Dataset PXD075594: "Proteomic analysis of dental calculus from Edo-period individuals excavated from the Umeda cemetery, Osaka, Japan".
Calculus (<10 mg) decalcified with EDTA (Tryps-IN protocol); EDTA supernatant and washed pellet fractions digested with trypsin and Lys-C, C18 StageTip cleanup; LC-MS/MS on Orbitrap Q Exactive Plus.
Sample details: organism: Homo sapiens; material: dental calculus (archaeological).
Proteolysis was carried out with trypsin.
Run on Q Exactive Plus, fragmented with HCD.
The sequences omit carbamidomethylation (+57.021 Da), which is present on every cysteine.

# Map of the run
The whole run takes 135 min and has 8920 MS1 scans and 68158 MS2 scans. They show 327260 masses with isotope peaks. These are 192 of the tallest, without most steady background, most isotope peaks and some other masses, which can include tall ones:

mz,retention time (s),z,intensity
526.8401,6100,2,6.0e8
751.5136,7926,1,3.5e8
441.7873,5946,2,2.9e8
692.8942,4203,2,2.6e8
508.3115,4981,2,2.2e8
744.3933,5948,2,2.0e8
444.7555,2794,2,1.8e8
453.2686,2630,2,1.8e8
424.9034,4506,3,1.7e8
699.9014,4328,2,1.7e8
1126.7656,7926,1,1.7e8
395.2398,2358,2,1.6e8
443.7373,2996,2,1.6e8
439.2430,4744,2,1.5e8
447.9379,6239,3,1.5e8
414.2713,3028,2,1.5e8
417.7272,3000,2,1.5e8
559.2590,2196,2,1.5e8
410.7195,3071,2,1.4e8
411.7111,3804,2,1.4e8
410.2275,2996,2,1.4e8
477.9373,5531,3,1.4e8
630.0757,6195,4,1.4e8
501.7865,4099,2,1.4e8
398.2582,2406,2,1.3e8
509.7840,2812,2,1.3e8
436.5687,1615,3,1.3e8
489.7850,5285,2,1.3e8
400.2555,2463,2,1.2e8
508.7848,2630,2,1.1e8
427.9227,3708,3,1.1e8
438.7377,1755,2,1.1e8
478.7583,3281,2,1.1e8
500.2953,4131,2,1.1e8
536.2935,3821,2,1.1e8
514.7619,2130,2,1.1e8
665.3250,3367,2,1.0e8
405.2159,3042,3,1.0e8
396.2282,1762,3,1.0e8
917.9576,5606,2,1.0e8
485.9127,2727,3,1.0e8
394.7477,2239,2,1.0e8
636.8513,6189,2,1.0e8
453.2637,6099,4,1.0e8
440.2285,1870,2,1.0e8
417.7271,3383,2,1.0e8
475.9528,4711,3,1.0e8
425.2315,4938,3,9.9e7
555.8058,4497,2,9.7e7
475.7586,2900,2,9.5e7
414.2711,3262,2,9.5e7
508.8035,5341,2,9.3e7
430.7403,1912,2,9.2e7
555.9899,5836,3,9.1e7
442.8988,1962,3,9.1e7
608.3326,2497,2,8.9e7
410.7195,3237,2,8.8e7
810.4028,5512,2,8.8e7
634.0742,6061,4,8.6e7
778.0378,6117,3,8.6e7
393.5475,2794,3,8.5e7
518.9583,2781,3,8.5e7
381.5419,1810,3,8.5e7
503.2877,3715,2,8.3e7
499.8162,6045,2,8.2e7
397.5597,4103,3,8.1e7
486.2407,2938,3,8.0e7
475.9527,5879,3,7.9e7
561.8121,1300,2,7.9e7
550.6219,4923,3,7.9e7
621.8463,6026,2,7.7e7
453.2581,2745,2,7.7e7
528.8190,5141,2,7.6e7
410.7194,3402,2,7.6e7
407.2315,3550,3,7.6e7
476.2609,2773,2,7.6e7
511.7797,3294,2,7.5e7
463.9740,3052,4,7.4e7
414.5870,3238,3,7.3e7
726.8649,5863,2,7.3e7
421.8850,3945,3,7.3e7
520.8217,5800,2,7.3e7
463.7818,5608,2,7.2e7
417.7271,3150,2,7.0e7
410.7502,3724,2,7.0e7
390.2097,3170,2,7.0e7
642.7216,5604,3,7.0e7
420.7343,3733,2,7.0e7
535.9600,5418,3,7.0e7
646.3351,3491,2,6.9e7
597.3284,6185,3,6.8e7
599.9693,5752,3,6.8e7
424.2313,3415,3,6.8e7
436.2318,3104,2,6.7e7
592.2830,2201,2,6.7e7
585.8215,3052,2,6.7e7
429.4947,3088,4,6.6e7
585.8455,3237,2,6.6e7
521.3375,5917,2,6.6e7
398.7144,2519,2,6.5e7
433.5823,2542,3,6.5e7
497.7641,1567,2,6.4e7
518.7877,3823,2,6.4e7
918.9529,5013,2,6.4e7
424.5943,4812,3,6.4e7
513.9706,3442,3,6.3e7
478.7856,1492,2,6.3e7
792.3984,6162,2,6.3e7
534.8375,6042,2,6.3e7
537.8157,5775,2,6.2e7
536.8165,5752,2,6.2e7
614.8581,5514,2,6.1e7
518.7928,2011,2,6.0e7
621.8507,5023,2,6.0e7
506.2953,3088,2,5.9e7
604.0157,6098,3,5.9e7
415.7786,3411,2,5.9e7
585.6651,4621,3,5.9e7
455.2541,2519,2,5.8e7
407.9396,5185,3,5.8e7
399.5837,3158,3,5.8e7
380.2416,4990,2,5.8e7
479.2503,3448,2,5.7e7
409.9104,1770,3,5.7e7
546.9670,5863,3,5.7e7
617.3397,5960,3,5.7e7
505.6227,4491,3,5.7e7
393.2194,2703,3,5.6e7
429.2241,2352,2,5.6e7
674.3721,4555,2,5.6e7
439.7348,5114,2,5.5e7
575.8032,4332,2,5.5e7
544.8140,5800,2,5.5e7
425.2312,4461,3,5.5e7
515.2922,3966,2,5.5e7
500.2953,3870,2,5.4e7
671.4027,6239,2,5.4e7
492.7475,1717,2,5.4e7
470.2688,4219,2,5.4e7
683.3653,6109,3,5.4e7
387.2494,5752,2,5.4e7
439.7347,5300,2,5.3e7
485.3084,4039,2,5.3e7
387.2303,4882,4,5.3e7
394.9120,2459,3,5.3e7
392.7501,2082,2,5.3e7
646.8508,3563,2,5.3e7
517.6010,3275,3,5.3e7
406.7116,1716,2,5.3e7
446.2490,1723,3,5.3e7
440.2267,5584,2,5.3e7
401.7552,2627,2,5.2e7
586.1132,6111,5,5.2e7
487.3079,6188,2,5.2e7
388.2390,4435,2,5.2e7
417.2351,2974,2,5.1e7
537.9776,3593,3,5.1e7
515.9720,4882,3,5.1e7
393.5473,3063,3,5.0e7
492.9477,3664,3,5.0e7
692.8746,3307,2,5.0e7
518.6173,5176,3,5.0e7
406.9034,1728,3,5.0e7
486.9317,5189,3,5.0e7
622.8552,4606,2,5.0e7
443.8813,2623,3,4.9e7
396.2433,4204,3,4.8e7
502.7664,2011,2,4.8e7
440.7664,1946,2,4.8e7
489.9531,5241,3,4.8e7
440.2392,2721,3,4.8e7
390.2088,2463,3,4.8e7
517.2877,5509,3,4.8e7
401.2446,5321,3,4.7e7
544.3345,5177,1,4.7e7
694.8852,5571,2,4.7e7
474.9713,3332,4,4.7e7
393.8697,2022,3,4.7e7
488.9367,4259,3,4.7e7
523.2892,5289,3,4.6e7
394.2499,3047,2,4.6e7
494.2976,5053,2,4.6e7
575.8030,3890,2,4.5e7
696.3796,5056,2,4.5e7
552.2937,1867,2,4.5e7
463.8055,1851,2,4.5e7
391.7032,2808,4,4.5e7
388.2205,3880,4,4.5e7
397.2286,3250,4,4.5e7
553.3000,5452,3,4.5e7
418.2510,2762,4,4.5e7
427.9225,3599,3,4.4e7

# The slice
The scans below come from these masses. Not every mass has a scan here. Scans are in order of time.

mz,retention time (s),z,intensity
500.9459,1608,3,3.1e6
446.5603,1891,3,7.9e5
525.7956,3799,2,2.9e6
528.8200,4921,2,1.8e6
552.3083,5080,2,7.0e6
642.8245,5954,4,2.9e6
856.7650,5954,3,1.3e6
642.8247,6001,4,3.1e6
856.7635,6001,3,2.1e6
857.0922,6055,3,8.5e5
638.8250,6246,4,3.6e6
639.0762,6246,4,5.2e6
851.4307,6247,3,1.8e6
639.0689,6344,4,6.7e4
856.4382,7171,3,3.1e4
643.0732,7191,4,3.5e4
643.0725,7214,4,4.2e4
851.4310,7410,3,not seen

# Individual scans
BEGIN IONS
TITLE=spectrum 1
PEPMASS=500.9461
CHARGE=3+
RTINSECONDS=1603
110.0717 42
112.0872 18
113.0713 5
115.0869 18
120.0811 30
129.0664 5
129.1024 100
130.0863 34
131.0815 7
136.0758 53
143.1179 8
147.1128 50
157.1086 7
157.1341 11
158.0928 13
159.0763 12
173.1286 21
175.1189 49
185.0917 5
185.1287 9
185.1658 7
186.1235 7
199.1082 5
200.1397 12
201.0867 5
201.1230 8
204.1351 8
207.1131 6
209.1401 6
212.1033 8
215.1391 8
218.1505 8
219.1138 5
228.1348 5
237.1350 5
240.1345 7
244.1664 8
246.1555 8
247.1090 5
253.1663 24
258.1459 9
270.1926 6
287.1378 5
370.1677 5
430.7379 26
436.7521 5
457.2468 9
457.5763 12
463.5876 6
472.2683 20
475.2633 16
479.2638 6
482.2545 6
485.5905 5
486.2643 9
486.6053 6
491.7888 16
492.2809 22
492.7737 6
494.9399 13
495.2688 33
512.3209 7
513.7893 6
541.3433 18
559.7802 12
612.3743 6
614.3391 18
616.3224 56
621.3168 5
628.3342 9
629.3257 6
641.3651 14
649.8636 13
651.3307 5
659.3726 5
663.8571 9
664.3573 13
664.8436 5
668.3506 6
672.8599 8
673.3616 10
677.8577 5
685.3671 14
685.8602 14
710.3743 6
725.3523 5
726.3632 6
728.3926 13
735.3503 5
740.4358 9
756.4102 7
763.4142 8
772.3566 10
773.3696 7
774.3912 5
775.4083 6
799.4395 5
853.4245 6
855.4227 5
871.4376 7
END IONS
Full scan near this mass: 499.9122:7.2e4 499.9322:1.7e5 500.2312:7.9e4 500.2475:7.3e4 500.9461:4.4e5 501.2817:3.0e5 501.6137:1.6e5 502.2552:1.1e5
First choice: LRIEESAARTQAR 99%
Peak identities:
immonium R-NH3	112.0872
y1-H2O	157.1086
y1-NH3	158.0928
y1	175.1189
y2	246.1555
b2-NH3	253.1663
b2	270.1926
y8++	430.7379
y4-H2O	457.2468
y4	475.2633
precursor-H2O+++	494.9399
b4	512.3209
b9++	513.7893
y10++	559.7802
y5-NH3	614.3391
y11++	616.3224
b11++	628.3342
b5	641.3651
b12++	663.8571
b12++ isotope	664.3573
y6-NH3	685.3671
y12-NH3++	685.8602
b6-H2O	710.3743
b6	728.3926
y7-NH3	756.4102
b7	799.4395

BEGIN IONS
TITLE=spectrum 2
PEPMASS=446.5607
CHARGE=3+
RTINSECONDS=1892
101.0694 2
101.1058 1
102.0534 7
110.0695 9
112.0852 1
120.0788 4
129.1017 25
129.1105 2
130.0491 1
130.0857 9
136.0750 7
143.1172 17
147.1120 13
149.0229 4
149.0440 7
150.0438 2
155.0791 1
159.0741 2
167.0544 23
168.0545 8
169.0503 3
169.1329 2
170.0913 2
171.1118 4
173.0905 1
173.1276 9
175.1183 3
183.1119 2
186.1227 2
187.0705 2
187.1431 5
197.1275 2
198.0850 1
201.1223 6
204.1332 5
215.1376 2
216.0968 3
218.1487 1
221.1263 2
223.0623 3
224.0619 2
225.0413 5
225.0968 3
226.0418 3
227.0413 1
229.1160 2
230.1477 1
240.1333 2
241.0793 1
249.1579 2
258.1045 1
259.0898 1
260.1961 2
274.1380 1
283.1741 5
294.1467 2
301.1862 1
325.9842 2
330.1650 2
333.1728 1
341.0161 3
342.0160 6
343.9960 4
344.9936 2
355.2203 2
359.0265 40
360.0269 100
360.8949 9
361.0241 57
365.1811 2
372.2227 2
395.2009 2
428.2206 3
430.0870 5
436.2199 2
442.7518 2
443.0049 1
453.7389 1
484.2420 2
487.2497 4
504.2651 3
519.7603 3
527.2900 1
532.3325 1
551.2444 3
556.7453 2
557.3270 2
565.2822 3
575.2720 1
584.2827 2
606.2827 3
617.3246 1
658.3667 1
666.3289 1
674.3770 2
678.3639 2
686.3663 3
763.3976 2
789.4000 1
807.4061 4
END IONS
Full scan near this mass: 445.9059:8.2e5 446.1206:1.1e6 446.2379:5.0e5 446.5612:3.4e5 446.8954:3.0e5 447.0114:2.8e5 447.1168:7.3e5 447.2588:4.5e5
First choice: unidentified

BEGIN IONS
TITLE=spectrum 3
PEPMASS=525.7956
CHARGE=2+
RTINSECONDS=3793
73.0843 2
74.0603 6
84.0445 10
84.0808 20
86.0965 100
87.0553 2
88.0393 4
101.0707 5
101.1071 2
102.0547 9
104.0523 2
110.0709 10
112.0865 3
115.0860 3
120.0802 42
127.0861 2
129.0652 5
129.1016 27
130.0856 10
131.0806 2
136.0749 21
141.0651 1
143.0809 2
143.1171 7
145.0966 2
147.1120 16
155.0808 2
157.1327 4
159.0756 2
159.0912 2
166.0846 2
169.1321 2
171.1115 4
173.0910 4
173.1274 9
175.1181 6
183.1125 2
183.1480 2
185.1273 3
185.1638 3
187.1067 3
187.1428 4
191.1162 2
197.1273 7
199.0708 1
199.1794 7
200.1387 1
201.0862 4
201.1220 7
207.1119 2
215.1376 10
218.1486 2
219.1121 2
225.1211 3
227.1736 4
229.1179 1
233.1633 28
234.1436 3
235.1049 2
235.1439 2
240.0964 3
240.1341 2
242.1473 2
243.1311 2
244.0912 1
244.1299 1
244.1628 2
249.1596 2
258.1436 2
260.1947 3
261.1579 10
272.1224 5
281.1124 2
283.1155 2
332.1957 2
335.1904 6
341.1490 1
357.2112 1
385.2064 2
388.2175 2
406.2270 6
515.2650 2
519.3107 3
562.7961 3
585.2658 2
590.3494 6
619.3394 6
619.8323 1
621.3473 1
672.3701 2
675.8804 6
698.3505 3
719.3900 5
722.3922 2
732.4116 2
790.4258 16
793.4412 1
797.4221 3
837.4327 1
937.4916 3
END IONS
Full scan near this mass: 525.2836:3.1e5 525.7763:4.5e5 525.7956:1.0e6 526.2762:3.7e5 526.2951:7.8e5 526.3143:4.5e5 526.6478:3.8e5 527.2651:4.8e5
First choice: LFAEAIATSK 99%
Peak identities:
immonium T	74.0603
immonium E-H2O	84.0445
immonium K-NH3	84.0808
immonium L/I	86.0965
immonium K	101.1071
immonium E	102.0547
immonium F	120.0802
y1-H2O	129.1016
y1-NH3	130.0856
internal AT-CO	145.0966
y1	147.1120
internal AT-H2O	155.0808
internal AI-CO	157.1327
internal AT	173.0910
internal AI	185.1273
internal FA-CO	191.1162
internal AE	201.0862
internal FA	219.1121
a2	233.1633
y2	234.1436
b2	261.1579
internal AEA	272.1224
b3	332.1957
y3	335.1904
internal AIAT	357.2112
internal AEAI	385.2064
y4-H2O	388.2175
y4	406.2270
y5	519.3107
y6	590.3494
y7	719.3900
y8	790.4258
y9	937.4916

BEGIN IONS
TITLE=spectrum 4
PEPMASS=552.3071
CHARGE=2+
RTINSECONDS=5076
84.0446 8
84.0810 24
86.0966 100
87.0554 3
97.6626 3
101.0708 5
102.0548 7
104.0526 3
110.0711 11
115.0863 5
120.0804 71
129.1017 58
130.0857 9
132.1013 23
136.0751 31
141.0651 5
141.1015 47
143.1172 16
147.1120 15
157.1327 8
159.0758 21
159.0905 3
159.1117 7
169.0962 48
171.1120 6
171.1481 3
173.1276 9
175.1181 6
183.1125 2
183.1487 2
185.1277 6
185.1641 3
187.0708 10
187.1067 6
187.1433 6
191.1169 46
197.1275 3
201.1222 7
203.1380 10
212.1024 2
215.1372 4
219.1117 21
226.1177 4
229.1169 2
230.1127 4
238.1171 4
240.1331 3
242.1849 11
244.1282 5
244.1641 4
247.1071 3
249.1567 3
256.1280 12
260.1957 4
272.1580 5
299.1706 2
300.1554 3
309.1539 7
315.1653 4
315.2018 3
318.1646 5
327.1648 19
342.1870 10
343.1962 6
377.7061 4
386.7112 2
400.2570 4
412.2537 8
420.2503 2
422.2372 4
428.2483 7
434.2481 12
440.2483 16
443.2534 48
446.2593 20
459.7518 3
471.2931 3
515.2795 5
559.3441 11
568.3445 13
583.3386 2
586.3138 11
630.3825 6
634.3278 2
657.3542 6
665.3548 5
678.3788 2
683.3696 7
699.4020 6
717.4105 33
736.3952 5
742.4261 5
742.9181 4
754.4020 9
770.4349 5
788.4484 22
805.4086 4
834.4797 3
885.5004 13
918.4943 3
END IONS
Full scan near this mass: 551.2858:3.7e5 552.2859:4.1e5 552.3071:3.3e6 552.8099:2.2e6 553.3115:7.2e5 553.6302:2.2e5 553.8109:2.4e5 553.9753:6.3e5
First choice: FAPASALKN(deam)AL 99%
Peak identities:
immonium K-NH3	84.0810
immonium L/I	86.0966
immonium F	120.0804
y1	132.1013
internal AS-H2O	141.0651
internal AP-CO	141.1015
internal AS	159.0758
internal AP	169.0962
y2-H2O	185.1277
internal N(deam)A	187.0708
a2	191.1169
y2	203.1380
internal ASA-H2O	212.1024
b2	219.1117
internal ASA	230.1127
internal PAS-H2O	238.1171
internal APA	240.1331
internal LK	242.1849
internal KN(deam)	244.1282
internal PAS	256.1280
internal SAL	272.1580
y3-H2O	300.1554
internal KN(deam)A	315.1653
y3	318.1646
internal APAS	327.1648
internal ASAL	343.1962
internal SALK	400.2570
y4-H2O	428.2483
y9-H2O++	434.2481
internal PASAL	440.2483
y9++	443.2534
y4	446.2593
y5	559.3441
internal PASALK	568.3445
y6	630.3825
y7-H2O	699.4020
y7	717.4105
y8-H2O	770.4349
y8	788.4484
y9	885.5004

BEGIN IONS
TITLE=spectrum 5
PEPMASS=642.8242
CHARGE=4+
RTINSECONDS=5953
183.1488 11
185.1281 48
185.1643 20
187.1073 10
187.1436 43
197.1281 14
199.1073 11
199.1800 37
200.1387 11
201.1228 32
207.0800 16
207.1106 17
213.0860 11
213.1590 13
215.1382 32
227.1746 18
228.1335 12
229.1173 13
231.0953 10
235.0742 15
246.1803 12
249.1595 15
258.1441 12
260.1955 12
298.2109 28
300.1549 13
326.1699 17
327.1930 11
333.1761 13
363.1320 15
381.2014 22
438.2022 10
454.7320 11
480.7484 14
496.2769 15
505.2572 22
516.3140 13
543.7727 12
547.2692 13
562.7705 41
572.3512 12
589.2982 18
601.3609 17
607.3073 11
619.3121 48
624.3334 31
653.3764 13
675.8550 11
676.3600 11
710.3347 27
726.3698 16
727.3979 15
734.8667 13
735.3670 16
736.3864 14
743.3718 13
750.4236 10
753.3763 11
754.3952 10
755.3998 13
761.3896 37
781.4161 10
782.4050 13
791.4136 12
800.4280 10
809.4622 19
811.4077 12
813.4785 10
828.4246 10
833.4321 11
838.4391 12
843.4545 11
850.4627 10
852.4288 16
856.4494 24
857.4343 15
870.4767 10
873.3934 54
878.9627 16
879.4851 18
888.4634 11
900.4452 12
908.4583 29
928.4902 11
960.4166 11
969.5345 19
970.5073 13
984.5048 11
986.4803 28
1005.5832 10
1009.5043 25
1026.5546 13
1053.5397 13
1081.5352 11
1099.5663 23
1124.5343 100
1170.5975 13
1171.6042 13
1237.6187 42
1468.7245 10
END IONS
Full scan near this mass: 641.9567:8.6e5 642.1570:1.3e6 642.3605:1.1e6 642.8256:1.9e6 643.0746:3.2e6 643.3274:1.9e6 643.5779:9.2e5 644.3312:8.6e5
First choice: M(ox)SQLERNIETIIN(deam)TFHQYSVK 99%
Peak identities:
a2	207.0800
b2	235.0742
y2	246.1803
b3	363.1320
y6++	381.2014
b7++	438.2022
y7++	454.7320
y4	496.2769
y8++	505.2572
y9++	562.7705
y5-NH3	607.3073
y10++	619.3121
y5	624.3334
y11++	675.8550
y11++ isotope	676.3600
y6	761.3896
b7-CH4SO	811.4077
y14-H2O++	838.4391
y7	908.4583
y8	1009.5043
y9	1124.5343
y10	1237.6187

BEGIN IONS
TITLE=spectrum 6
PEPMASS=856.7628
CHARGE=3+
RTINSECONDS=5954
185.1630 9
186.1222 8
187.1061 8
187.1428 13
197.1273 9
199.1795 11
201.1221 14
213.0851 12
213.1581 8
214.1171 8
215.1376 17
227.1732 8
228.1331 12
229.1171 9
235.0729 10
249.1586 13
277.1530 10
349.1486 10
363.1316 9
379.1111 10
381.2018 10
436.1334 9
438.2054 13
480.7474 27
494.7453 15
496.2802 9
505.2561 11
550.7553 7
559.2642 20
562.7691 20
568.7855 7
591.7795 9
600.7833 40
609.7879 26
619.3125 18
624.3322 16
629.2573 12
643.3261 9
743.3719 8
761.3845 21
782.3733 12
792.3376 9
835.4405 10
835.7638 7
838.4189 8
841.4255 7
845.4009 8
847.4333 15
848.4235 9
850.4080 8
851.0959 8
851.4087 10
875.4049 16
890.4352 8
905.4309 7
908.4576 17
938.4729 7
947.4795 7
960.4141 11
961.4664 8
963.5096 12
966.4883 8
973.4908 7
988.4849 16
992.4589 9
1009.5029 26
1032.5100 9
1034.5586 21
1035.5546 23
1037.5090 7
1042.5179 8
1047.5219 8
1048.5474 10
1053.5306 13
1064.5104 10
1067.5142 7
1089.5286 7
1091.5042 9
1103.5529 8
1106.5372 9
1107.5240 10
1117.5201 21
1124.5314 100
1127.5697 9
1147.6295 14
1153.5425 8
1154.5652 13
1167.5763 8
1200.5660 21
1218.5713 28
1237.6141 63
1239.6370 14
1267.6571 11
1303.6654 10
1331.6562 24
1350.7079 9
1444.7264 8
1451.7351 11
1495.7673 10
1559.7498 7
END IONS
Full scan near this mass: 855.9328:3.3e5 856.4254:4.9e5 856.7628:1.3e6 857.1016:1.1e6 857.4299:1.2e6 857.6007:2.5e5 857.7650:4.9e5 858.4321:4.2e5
The same neutral mass as scan 5, in a different charge state and at about the same time. Recurring here: scan 5's y6++, y7, y8, y8++, y9, y9++, y10 and y10++.
First choice: M(ox)SQLERNIETIIN(deam)TFHQYSVK 99%
Peak identities:
internal SV	187.1061
internal TI-CO	187.1428
internal TI-H2O	197.1273
internal II-CO	199.1795
internal IN(deam)-CO	201.1221
internal TI	215.1376
internal II	227.1732
internal NI	228.1331
internal IN(deam)	229.1171
b2	235.0729
b3	363.1316
y6++	381.2018
b7++	438.2054
b8++	494.7453
y4	496.2802
y8++	505.2561
b9-NH3++	550.7553
b9++	559.2642
y9++	562.7691
b10-H2O++	600.7833
b10++	609.7879
y10++	619.3125
y5	624.3322
y6-H2O	743.3719
y6	761.3845
y13-NH3++	782.3733
y14++	847.4333
precursor-NH3+++	851.0959
b7	875.4049
y7-H2O	890.4352
y7	908.4576
y16-H2O++	973.4908
b8	988.4849
y8	1009.5029
b9-CH4SO	1053.5306
a9	1089.5286
y9-H2O	1106.5372
b9	1117.5201
y9	1124.5314
b19-NH3++	1153.5425
b10-H2O	1200.5660
b10	1218.5713
y10	1237.6141
b11-CH4SO	1267.6571
a11	1303.6654
b11	1331.6562
y11	1350.7079
b12	1444.7264
y12	1451.7351
b13-CH4SO	1495.7673
b13	1559.7498

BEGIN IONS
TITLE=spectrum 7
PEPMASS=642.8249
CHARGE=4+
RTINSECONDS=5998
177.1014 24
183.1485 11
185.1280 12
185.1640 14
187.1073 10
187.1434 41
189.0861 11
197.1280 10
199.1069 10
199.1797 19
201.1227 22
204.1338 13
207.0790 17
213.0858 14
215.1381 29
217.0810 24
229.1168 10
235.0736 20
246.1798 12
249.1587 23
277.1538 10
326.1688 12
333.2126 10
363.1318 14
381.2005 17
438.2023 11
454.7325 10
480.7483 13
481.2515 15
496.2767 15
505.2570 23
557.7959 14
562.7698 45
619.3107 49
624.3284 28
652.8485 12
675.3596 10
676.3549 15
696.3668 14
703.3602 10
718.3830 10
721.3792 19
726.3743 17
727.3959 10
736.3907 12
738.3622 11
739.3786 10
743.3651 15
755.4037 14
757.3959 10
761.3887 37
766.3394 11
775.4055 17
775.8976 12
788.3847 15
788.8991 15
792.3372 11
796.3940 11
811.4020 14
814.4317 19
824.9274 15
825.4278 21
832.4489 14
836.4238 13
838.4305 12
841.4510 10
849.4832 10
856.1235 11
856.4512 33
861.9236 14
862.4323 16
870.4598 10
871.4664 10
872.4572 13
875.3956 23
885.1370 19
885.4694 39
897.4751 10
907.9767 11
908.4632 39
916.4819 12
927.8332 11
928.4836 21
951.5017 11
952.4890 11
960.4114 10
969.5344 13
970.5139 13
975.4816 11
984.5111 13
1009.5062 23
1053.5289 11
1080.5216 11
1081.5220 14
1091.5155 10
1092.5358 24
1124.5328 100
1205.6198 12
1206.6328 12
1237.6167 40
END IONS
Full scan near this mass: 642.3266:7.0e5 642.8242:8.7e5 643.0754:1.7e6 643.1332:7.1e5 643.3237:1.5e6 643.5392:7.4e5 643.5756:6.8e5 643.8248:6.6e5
Same precursor as scan 5. Recurring here: scan 5's y7, y7++, y8, y8++, y9, y9++, y10 and y10++.
First choice: M(ox)SQLERNIETIIN(deam)TFHQYSVK 99%
Peak identities:
a2	207.0790
b2	235.0736
y2	246.1798
y3	333.2126
b3	363.1318
y6++	381.2005
b7++	438.2023
y7++	454.7325
y4	496.2767
y8++	505.2570
y9++	562.7698
y10++	619.3107
y5	624.3284
y12++	726.3743
y6	761.3887
b7-CH4SO	811.4020
y14-H2O++	838.4305
b7	875.3956
y7	908.4632
y8	1009.5062
b9-CH4SO	1053.5289
y9	1124.5328
y10	1237.6167

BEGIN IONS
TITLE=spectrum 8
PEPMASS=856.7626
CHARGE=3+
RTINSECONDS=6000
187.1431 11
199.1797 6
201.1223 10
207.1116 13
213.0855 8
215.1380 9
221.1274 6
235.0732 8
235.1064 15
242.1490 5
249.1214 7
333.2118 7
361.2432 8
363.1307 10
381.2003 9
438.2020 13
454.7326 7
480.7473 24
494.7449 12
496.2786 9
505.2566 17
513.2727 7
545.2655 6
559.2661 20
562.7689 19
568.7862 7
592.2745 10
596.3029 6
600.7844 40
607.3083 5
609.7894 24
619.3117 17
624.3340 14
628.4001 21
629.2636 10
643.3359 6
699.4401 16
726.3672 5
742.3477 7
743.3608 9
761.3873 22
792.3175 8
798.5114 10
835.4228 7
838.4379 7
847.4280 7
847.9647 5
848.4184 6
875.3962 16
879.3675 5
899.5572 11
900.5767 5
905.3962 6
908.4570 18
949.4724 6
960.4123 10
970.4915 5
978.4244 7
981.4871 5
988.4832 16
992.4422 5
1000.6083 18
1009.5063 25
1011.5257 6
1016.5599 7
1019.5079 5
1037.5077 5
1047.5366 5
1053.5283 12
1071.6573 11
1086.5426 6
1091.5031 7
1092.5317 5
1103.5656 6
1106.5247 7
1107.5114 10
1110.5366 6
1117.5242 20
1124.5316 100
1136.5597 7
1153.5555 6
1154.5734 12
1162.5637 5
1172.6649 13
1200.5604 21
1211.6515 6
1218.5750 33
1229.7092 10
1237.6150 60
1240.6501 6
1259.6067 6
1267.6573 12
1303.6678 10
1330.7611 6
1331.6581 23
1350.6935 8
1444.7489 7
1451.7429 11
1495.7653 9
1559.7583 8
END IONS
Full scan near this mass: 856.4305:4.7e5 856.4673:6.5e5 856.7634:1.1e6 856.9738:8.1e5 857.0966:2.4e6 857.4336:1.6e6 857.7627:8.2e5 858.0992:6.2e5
Same precursor as scan 6. The peaks in common include scan 6's y8, y8++, y9, y9++, y10, y10++, y11 and y12.
First choice: M(ox)SQLERNIETIIN(deam)TFHQYSVK 99%
Peak identities:
internal TI-CO	187.1431
internal TI	215.1380
internal TF-CO	221.1274
b2	235.0732
internal QL	242.1490
internal TF	249.1214
y3	333.2118
b3	363.1307
y6++	381.2003
b7++	438.2020
y7++	454.7326
b8++	494.7449
y4	496.2786
y8++	505.2566
internal LERN	513.2727
b9++	559.2661
y9++	562.7689
b10-H2O++	600.7844
y5-NH3	607.3083
b10++	609.7894
y10++	619.3117
y5	624.3340
y6	761.3873
precursor-CH4SO+++	835.4228
y14-H2O++	838.4379
b7	875.3962
y7	908.4570
b8	988.4832
y8	1009.5063
b9-CH4SO	1053.5283
y18++	1103.5656
y9-H2O	1106.5247
y9-NH3	1107.5114
b9	1117.5242
y9	1124.5316
b10-CH4SO	1154.5734
b10-H2O	1200.5604
b10	1218.5750
y10	1237.6150
b11-CH4SO	1267.6573
a11	1303.6678
b11	1331.6581
y11	1350.6935
b12	1444.7489
y12	1451.7429
b13-CH4SO	1495.7653
b13	1559.7583

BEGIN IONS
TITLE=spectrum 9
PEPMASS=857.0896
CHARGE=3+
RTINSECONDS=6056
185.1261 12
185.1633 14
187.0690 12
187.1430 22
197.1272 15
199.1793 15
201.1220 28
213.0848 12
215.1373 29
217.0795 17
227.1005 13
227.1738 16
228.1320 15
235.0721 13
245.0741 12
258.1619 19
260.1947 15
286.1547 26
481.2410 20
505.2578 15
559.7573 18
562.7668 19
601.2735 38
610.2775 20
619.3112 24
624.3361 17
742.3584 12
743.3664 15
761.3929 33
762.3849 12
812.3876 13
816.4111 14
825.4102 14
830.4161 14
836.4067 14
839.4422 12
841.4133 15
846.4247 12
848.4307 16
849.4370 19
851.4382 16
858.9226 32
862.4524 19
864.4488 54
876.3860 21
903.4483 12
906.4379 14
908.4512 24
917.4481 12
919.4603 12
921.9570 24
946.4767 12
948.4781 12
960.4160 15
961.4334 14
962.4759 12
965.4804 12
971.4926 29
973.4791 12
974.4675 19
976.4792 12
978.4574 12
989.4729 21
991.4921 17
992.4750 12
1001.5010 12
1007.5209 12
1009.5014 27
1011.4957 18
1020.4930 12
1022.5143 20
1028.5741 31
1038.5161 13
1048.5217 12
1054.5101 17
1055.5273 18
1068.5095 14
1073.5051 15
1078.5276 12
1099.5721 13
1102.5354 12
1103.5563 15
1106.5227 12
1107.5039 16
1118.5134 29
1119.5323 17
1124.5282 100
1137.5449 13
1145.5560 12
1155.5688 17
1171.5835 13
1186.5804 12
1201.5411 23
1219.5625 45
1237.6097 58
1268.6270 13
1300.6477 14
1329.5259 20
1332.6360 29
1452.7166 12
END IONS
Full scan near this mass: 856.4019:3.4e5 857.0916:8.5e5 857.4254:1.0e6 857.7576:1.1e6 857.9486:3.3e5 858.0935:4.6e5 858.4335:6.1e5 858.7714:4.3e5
Against scan 7, this peptide measures about 0.98 Da heavier. Shared peaks include scan 7's y6, y7, y8, y8++, y9, y9++, y10 and y10++. Moved by the same mass: that scan's b7 to 876.3860.
First choice: M(ox)SQ(deam)LERNIETIIN(deam)TFHQYSVK 55%; M(ox)SQLERN(deam)IETIIN(deam)TFHQYSVK 40%
Peak identities, assuming the first:
b2	235.0721
y8++	505.2578
b9++	559.7573
y9++	562.7668
b10-H2O++	601.2735
b10++	610.2775
y10++	619.3112
y5	624.3361
y6-H2O	743.3664
y6	761.3929
b7-CH4SO	812.3876
b7	876.3860
y7	908.4512
b16++	973.4791
b8	989.4729
y8-H2O	991.4921
y8-NH3	992.4750
y8	1009.5014
y17-NH3++	1038.5161
b9-CH4SO	1054.5101
y18++	1103.5563
y9-H2O	1106.5227
y9-NH3	1107.5039
b9	1118.5134
y9	1124.5282
b10-H2O	1201.5411
b10	1219.5625
y10	1237.6097
b11	1332.6360

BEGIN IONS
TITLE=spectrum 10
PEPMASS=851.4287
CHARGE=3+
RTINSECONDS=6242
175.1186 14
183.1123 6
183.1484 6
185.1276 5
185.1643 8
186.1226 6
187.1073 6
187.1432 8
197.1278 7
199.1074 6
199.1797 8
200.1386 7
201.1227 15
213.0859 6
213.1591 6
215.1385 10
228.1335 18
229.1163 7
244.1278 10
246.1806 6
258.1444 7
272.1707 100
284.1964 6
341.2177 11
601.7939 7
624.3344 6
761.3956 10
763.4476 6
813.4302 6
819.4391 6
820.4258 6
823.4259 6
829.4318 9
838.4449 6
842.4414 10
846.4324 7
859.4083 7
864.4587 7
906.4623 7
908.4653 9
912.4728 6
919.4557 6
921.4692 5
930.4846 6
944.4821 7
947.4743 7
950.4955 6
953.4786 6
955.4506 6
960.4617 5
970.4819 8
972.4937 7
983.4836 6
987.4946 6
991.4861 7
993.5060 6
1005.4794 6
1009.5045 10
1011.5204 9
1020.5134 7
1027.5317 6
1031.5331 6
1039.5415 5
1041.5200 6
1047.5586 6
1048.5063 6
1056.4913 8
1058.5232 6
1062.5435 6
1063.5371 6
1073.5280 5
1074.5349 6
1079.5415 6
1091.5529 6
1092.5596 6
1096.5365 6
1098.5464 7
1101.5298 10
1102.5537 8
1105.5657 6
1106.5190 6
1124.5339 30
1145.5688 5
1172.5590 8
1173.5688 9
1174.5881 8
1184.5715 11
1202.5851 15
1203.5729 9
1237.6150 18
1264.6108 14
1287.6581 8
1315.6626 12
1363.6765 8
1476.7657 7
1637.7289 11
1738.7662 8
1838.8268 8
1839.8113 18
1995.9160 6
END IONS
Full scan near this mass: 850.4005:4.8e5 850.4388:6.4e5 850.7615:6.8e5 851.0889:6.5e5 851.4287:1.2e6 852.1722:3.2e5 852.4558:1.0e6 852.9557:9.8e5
Against scan 8, the neutral mass is about 16.00 Da lighter. Recurring here: scan 8's y5, y6, y7, y8, y9 and y10. Moved by the same mass, divided by the ion's charge: scan 8's b7 to 859.4083, b8 to 972.4937, b9 to 1101.5298, b10 to 1202.5851, b10++ to 601.7939.
First choice: MSQLERNIETIIN(deam)TFHQYSVK 99%
Peak identities:
y2	246.1806
b10++	601.7939
y5	624.3344
y6	761.3956
y14-H2O++	838.4449
b7	859.4083
y7	908.4653
b8-NH3	955.4506
b8	972.4937
y8-H2O	991.4861
y8	1009.5045
b9	1101.5298
y9-H2O	1106.5190
y9	1124.5339
a10	1174.5881
b10-H2O	1184.5715
b10	1202.5851
b20++	1203.5729
y10	1237.6150
b11	1315.6626

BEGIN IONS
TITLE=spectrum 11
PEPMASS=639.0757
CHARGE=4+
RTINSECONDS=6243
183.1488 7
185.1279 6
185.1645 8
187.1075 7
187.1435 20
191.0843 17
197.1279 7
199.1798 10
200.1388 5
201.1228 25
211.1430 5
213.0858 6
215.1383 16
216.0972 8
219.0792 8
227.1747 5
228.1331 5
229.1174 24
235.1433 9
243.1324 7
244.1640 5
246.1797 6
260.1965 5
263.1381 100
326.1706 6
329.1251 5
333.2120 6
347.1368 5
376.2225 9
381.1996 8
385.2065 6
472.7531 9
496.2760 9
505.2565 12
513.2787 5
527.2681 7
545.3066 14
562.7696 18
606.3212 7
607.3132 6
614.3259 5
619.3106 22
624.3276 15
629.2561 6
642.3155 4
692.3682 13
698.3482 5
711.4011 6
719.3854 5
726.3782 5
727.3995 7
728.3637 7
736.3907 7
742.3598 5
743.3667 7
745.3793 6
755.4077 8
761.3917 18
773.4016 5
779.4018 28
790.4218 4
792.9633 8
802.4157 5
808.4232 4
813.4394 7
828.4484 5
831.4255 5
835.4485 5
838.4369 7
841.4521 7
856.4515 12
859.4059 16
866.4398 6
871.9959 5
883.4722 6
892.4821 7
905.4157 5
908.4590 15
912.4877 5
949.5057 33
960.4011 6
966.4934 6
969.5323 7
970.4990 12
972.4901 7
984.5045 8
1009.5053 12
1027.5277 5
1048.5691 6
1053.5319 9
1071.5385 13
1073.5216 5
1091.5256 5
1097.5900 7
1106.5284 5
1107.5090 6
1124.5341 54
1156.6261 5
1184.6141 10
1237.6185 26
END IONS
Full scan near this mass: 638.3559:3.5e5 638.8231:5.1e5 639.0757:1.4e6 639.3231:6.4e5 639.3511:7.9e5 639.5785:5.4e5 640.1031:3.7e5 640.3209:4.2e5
First choice: MSQLERNIETIIN(deam)TFHQYSVK as its M+1 isotope 90%
Peak identities:
a2	191.0843
b2	219.0792
y2	246.1797
b3-H2O	329.1251
y3	333.2120
b3	347.1368
y6++	381.1996
y4	496.2760
y8++	505.2565
internal LERN	513.2787
y9++	562.7696
y5-H2O	606.3212
y10++	619.3106
y5	624.3276
y12++	726.3782
y6	761.3917
y14-H2O++	838.4369
b7	859.4059
y7	908.4590
b8	972.4901
y8	1009.5053
y9-H2O	1106.5284
y9-NH3	1107.5090
y9	1124.5341
y10	1237.6185

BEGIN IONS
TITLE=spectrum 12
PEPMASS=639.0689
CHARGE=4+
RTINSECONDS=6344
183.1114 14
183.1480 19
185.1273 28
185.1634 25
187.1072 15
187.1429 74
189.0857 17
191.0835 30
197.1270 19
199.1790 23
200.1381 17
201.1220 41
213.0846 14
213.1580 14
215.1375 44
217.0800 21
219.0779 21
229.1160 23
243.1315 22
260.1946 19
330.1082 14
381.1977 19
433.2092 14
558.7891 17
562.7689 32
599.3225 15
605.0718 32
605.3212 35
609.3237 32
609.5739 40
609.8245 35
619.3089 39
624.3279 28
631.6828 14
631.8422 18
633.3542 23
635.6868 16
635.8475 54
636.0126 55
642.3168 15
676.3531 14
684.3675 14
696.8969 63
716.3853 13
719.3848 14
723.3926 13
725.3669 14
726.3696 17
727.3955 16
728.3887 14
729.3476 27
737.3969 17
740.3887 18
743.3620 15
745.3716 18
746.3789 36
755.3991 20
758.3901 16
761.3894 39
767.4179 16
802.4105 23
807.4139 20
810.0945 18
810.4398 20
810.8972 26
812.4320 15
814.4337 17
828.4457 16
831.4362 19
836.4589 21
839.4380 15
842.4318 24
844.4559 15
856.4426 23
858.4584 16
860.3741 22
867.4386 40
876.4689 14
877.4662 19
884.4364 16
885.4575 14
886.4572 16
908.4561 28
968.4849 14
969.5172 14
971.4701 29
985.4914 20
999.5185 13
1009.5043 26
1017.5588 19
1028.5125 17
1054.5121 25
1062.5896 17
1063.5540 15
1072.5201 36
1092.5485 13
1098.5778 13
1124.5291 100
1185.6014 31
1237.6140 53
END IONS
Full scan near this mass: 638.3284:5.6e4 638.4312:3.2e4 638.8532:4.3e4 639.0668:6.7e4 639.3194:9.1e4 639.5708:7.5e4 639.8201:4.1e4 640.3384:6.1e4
Relative to scan 10, this peptide measures about 0.98 Da heavier. Recurring here: that scan's y5, y6, y7, y8, y9 and y10.
First choice: MSQ(deam)LERNIETIIN(deam)TFHQYSVK 60%; MSQLERN(deam)IETIIN(deam)TFHQYSVK 25%
Peak identities, assuming the first:
a2	191.0835
b2	219.0779
b3-H2O	330.1082
y6++	381.1977
y9++	562.7689
y10++	619.3089
y5	624.3279
y12++	726.3696
y6	761.3894
y7	908.4561
y8	1009.5043
y9	1124.5291
y10	1237.6140

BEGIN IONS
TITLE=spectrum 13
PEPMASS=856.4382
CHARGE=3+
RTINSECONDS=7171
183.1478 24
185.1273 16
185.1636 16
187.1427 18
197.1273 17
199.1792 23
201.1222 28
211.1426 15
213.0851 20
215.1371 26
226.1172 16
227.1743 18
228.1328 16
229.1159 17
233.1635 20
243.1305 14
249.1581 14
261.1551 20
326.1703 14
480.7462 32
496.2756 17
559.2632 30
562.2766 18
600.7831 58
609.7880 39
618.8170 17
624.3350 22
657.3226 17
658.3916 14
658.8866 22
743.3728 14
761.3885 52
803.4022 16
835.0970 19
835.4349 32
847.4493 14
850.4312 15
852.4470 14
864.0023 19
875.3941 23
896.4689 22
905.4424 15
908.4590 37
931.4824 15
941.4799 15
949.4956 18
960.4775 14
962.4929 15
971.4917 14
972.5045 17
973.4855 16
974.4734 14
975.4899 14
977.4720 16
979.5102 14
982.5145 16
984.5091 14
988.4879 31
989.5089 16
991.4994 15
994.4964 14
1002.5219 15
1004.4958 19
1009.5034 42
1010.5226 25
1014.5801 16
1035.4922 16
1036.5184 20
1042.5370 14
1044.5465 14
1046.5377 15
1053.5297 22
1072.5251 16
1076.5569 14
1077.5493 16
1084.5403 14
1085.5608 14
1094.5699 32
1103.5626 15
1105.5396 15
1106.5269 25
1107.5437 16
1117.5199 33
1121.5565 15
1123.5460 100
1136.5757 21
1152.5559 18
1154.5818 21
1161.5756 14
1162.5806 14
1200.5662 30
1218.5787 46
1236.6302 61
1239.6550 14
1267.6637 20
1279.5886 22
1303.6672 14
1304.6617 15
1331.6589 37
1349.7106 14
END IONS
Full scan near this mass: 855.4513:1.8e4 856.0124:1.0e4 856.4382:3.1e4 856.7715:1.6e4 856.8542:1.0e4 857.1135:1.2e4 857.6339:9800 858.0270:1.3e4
Compared with scan 8, this peptide measures about 0.97 Da lighter. Recurring here: scan 8's b10, b10++, b11, y4, y5, y6, y7 and y8. Shifted by that mass, divided by the ion's charge: scan 8's y9 to 1123.5460, y9++ to 562.2766, y10 to 1236.6302, y10++ to 618.8170, y11 to 1349.7106.
First choice: M(ox)SQLERNIETIINTFHQYSVK 99%
Peak identities:
internal TI-CO	187.1427
internal TI-H2O	197.1273
internal II-CO	199.1792
internal TI	215.1371
internal II	227.1743
internal NI	228.1328
internal LE	243.1305
y4	496.2756
b9++	559.2632
y9++	562.2766
b10-H2O++	600.7831
b10++	609.7880
y10++	618.8170
y5	624.3350
b11-H2O++	657.3226
y6-H2O	743.3728
y6	761.3885
precursor-CH4SO+++	835.0970
precursor-CH4SO+++ isotope	835.4349
precursor-H2O+++	850.4312
b7	875.3941
y7	908.4590
y16-NH3++	973.4855
b8	988.4879
y8-H2O	991.4994
y8	1009.5034
b17++	1036.5184
y17++	1046.5377
b9-CH4SO	1053.5297
y18-NH3++	1094.5699
y9-H2O	1105.5396
y9-NH3	1106.5269
b9	1117.5199
y9	1123.5460
b19-H2O++	1152.5559
b19++	1161.5756
b10-H2O	1200.5662
b10	1218.5787
y10	1236.6302
b11-CH4SO	1267.6637
a11	1303.6672
a11 isotope	1304.6617
b11	1331.6589
y11	1349.7106

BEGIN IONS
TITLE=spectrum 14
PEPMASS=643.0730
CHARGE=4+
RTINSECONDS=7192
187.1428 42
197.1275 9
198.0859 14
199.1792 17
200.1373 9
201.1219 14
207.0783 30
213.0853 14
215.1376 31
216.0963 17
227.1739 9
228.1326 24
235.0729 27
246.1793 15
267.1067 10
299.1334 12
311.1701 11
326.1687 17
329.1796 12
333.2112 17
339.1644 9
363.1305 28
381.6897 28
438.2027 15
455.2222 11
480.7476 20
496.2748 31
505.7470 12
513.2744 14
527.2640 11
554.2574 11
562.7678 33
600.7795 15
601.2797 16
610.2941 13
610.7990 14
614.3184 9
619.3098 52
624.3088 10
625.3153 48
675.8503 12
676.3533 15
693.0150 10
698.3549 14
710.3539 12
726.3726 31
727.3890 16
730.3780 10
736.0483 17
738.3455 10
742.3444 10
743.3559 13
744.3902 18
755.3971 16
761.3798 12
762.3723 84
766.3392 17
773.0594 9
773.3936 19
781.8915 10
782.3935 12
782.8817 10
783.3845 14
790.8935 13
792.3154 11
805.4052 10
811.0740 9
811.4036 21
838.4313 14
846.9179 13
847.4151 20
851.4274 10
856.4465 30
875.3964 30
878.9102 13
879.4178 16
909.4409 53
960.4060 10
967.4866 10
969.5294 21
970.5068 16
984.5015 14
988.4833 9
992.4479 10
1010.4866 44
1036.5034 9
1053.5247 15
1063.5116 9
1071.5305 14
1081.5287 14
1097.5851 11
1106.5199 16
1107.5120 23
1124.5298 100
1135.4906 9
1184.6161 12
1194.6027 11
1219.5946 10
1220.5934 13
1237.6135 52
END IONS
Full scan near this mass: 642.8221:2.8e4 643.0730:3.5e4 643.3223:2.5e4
First choice: M(ox)SQLERNIETIINTFHQ(deam)YSVK as its M+1 isotope 90%
Peak identities:
internal TI-CO	187.1428
internal TI-H2O	197.1275
internal SQ-H2O	198.0859
internal II-CO	199.1792
internal NI-CO	200.1373
a2	207.0783
internal TI	215.1376
internal SQ	216.0963
internal II	227.1739
internal NI	228.1326
b2	235.0729
y2	246.1793
internal HQ(deam)	267.1067
b3-CH4SO	299.1334
internal SQL-H2O	311.1701
internal SQL	329.1796
y3	333.2112
b3	363.1305
y6++	381.6897
b7++	438.2027
y7++	455.2222
y4	496.2748
y8++	505.7470
internal LERN	513.2744
y9-NH3++	554.2574
y9++	562.7678
b10-H2O++	600.7795
b10-NH3++	601.2797
y10-NH3++	610.7990
y10++	619.3098
y5	625.3153
y11++	675.8503
y11++ isotope	676.3533
y17+++	698.3549
y12++	726.3726
y18+++	736.0483
y6	762.3723
y13-H2O++	781.8915
y13-H2O++ isotope	782.3935
y13++	790.8935
b7-CH4SO	811.4036
y14-H2O++	838.4313
b7	875.3964
y7	909.4409
b8	988.4833
y8	1010.4866
b9-CH4SO	1053.5247
y9-H2O	1106.5199
y9-NH3	1107.5120
y9	1124.5298
y10-H2O	1219.5946
y10-NH3	1220.5934
y10	1237.6135

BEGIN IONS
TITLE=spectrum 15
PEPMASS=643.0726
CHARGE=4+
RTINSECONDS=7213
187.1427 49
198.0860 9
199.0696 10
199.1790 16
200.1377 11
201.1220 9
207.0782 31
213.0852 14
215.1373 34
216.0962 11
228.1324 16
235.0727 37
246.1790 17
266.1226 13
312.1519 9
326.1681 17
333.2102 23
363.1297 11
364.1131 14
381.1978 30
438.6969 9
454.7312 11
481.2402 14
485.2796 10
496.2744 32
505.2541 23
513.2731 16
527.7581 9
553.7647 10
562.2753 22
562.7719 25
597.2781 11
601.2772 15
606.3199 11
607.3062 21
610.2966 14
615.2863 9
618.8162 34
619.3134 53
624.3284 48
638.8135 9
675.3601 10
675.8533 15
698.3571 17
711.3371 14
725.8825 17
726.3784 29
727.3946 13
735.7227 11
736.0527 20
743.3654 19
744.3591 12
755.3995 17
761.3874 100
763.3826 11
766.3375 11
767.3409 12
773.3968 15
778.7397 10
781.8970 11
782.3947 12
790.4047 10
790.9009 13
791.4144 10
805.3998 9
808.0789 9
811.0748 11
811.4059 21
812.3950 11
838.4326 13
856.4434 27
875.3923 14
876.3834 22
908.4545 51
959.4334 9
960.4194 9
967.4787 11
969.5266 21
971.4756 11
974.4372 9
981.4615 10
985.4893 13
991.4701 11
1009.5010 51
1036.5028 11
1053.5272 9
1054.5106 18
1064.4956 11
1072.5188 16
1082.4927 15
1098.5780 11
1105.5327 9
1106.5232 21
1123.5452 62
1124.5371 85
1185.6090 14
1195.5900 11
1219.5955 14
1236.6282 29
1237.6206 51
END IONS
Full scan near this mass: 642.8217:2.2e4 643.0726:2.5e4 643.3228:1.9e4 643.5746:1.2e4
First choice: M(ox)SQ(deam)LERNIETIIN(deam)TFHQYSVK 30%; M(ox)SQ(deam)LERNIETIINTFHQYSVK as its M+1 isotope 30%; M(ox)SQLERN(deam)IETIIN(deam)TFHQYSVK 25%; M(ox)SQLERNIETIIN(deam)TFHQYSVK as its M+1 isotope 10%
Peak identities, assuming the first:
internal TI-CO	187.1427
internal NI-CO	200.1377
a2	207.0782
internal TI	215.1373
internal NI	228.1324
b2	235.0727
y2	246.1790
internal HQ	266.1226
y3	333.2102
b3	364.1131
y6++	381.1978
b7++	438.6969
y7++	454.7312
y4	496.2744
y8++	505.2541
internal LERN	513.2731
y9-H2O++	553.7647
y9++	562.7719
b10-H2O++	601.2772
y5-H2O	606.3199
y5-NH3	607.3062
b10++	610.2966
y10++	619.3134
y5	624.3284
precursor-NH3++++	638.8135
y11++	675.8533
y17+++	698.3571
y12++	726.3784
y18+++	736.0527
y6-NH3	744.3591
y6	761.3874
y13-H2O++	781.8970
y13-NH3++	782.3947
y13++	790.9009
y20+++	808.0789
y14-H2O++	838.4326
b7	876.3834
y7	908.4545
b8-H2O	971.4756
y8	1009.5010
b9-CH4SO	1054.5106
y9-H2O	1106.5232
y9	1124.5371
y10-H2O	1219.5955
y10	1237.6206

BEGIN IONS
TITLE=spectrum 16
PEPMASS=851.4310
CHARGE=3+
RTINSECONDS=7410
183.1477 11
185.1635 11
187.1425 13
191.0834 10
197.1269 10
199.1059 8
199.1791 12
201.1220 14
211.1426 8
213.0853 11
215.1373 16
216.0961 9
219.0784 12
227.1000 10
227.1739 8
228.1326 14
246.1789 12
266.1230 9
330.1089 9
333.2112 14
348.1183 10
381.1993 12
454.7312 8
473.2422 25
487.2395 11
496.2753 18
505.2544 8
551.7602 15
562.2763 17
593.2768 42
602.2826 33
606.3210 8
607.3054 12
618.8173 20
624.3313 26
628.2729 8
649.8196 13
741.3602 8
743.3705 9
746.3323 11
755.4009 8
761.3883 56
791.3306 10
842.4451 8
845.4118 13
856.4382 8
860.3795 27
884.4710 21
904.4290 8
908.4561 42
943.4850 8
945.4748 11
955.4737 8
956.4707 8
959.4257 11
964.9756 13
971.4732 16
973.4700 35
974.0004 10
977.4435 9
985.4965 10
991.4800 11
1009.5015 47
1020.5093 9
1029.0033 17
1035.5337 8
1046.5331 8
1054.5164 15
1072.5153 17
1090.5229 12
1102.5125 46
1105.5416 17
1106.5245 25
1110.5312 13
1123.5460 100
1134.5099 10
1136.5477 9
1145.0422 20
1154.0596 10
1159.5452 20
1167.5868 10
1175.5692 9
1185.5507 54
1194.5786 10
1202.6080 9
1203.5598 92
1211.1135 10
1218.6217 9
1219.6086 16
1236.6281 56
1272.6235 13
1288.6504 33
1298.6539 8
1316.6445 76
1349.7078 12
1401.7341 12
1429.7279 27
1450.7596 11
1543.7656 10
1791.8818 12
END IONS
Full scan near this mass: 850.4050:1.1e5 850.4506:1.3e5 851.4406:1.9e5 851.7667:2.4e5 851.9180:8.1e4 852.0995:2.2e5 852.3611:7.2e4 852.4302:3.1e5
Same precursor as scan 10, but 19 min later. A modification may sit on another residue here, which would move the fragments between the two sites. Shared peaks include that scan's y2, y5, y6, y7 and y8.
First choice: MSQ(deam)LERNIETIINTFHQYSVK 99%
Peak identities:
internal TI-CO	187.1425
a2	191.0834
internal TI-H2O	197.1269
internal II-CO	199.1791
internal TI	215.1373
internal NT	216.0961
b2	219.0784
internal II	227.1739
internal NI	228.1326
y2	246.1789
internal HQ	266.1230
b3-H2O	330.1089
y3	333.2112
b3	348.1183
y6++	381.1993
y7++	454.7312
b8++	487.2395
y4	496.2753
y8++	505.2544
b9++	551.7602
y9++	562.2763
b10-H2O++	593.2768
b10++	602.2826
y5-H2O	606.3210
y5-NH3	607.3054
y10++	618.8173
y5	624.3313
b11-H2O++	649.8196
y6	761.3883
b7	860.3795
y7	908.4561
a8	945.4748
b16++	964.9756
b8	973.4700
y8	1009.5015
b17++	1029.0033
y17++	1046.5331
b9	1102.5125
y9-H2O	1105.5416
y9-NH3	1106.5245
b18++	1110.5312
y9	1123.5460
b19-H2O++	1145.0422
b19++	1154.0596
a10	1175.5692
b10-H2O	1185.5507
b20-H2O++	1194.5786
y20-NH3++	1202.6080
b10	1203.5598
y20++	1211.1135
y10-H2O	1218.6217
y10-NH3	1219.6086
y10	1236.6281
a11	1288.6504
b11	1316.6445
y11	1349.7078
a12	1401.7341
b12	1429.7279
y12	1450.7596
b13	1543.7656
b15	1791.8818

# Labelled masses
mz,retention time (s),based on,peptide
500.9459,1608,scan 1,LRIEESAARTQAR
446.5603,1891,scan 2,unknown
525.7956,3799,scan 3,LFAEAIATSK
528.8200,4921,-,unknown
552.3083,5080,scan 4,FAPASALKN(deam)AL
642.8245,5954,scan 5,M(ox)SQLERNIETIIN(deam)TFHQYSVK
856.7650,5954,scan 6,M(ox)SQLERNIETIIN(deam)TFHQYSVK
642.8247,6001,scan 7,M(ox)SQLERNIETIIN(deam)TFHQYSVK
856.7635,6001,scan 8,M(ox)SQLERNIETIIN(deam)TFHQYSVK
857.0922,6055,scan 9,M(ox)SQ(deam)LERNIETIIN(deam)TFHQYSVK (site uncertain)
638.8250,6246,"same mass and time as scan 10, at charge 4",MSQLERNIETIIN(deam)TFHQYSVK
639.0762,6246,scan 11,MSQLERNIETIIN(deam)TFHQYSVK as its M+1 isotope
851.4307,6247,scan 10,MSQLERNIETIIN(deam)TFHQYSVK
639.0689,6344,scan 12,MSQ(deam)LERNIETIIN(deam)TFHQYSVK (site uncertain)
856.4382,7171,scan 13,M(ox)SQLERNIETIINTFHQYSVK
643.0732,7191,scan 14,M(ox)SQLERNIETIINTFHQ(deam)YSVK as its M+1 isotope
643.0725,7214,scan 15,M(ox)SQ(deam)LERNIETIIN(deam)TFHQYSVK (modification uncertain)
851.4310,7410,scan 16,MSQ(deam)LERNIETIINTFHQYSVK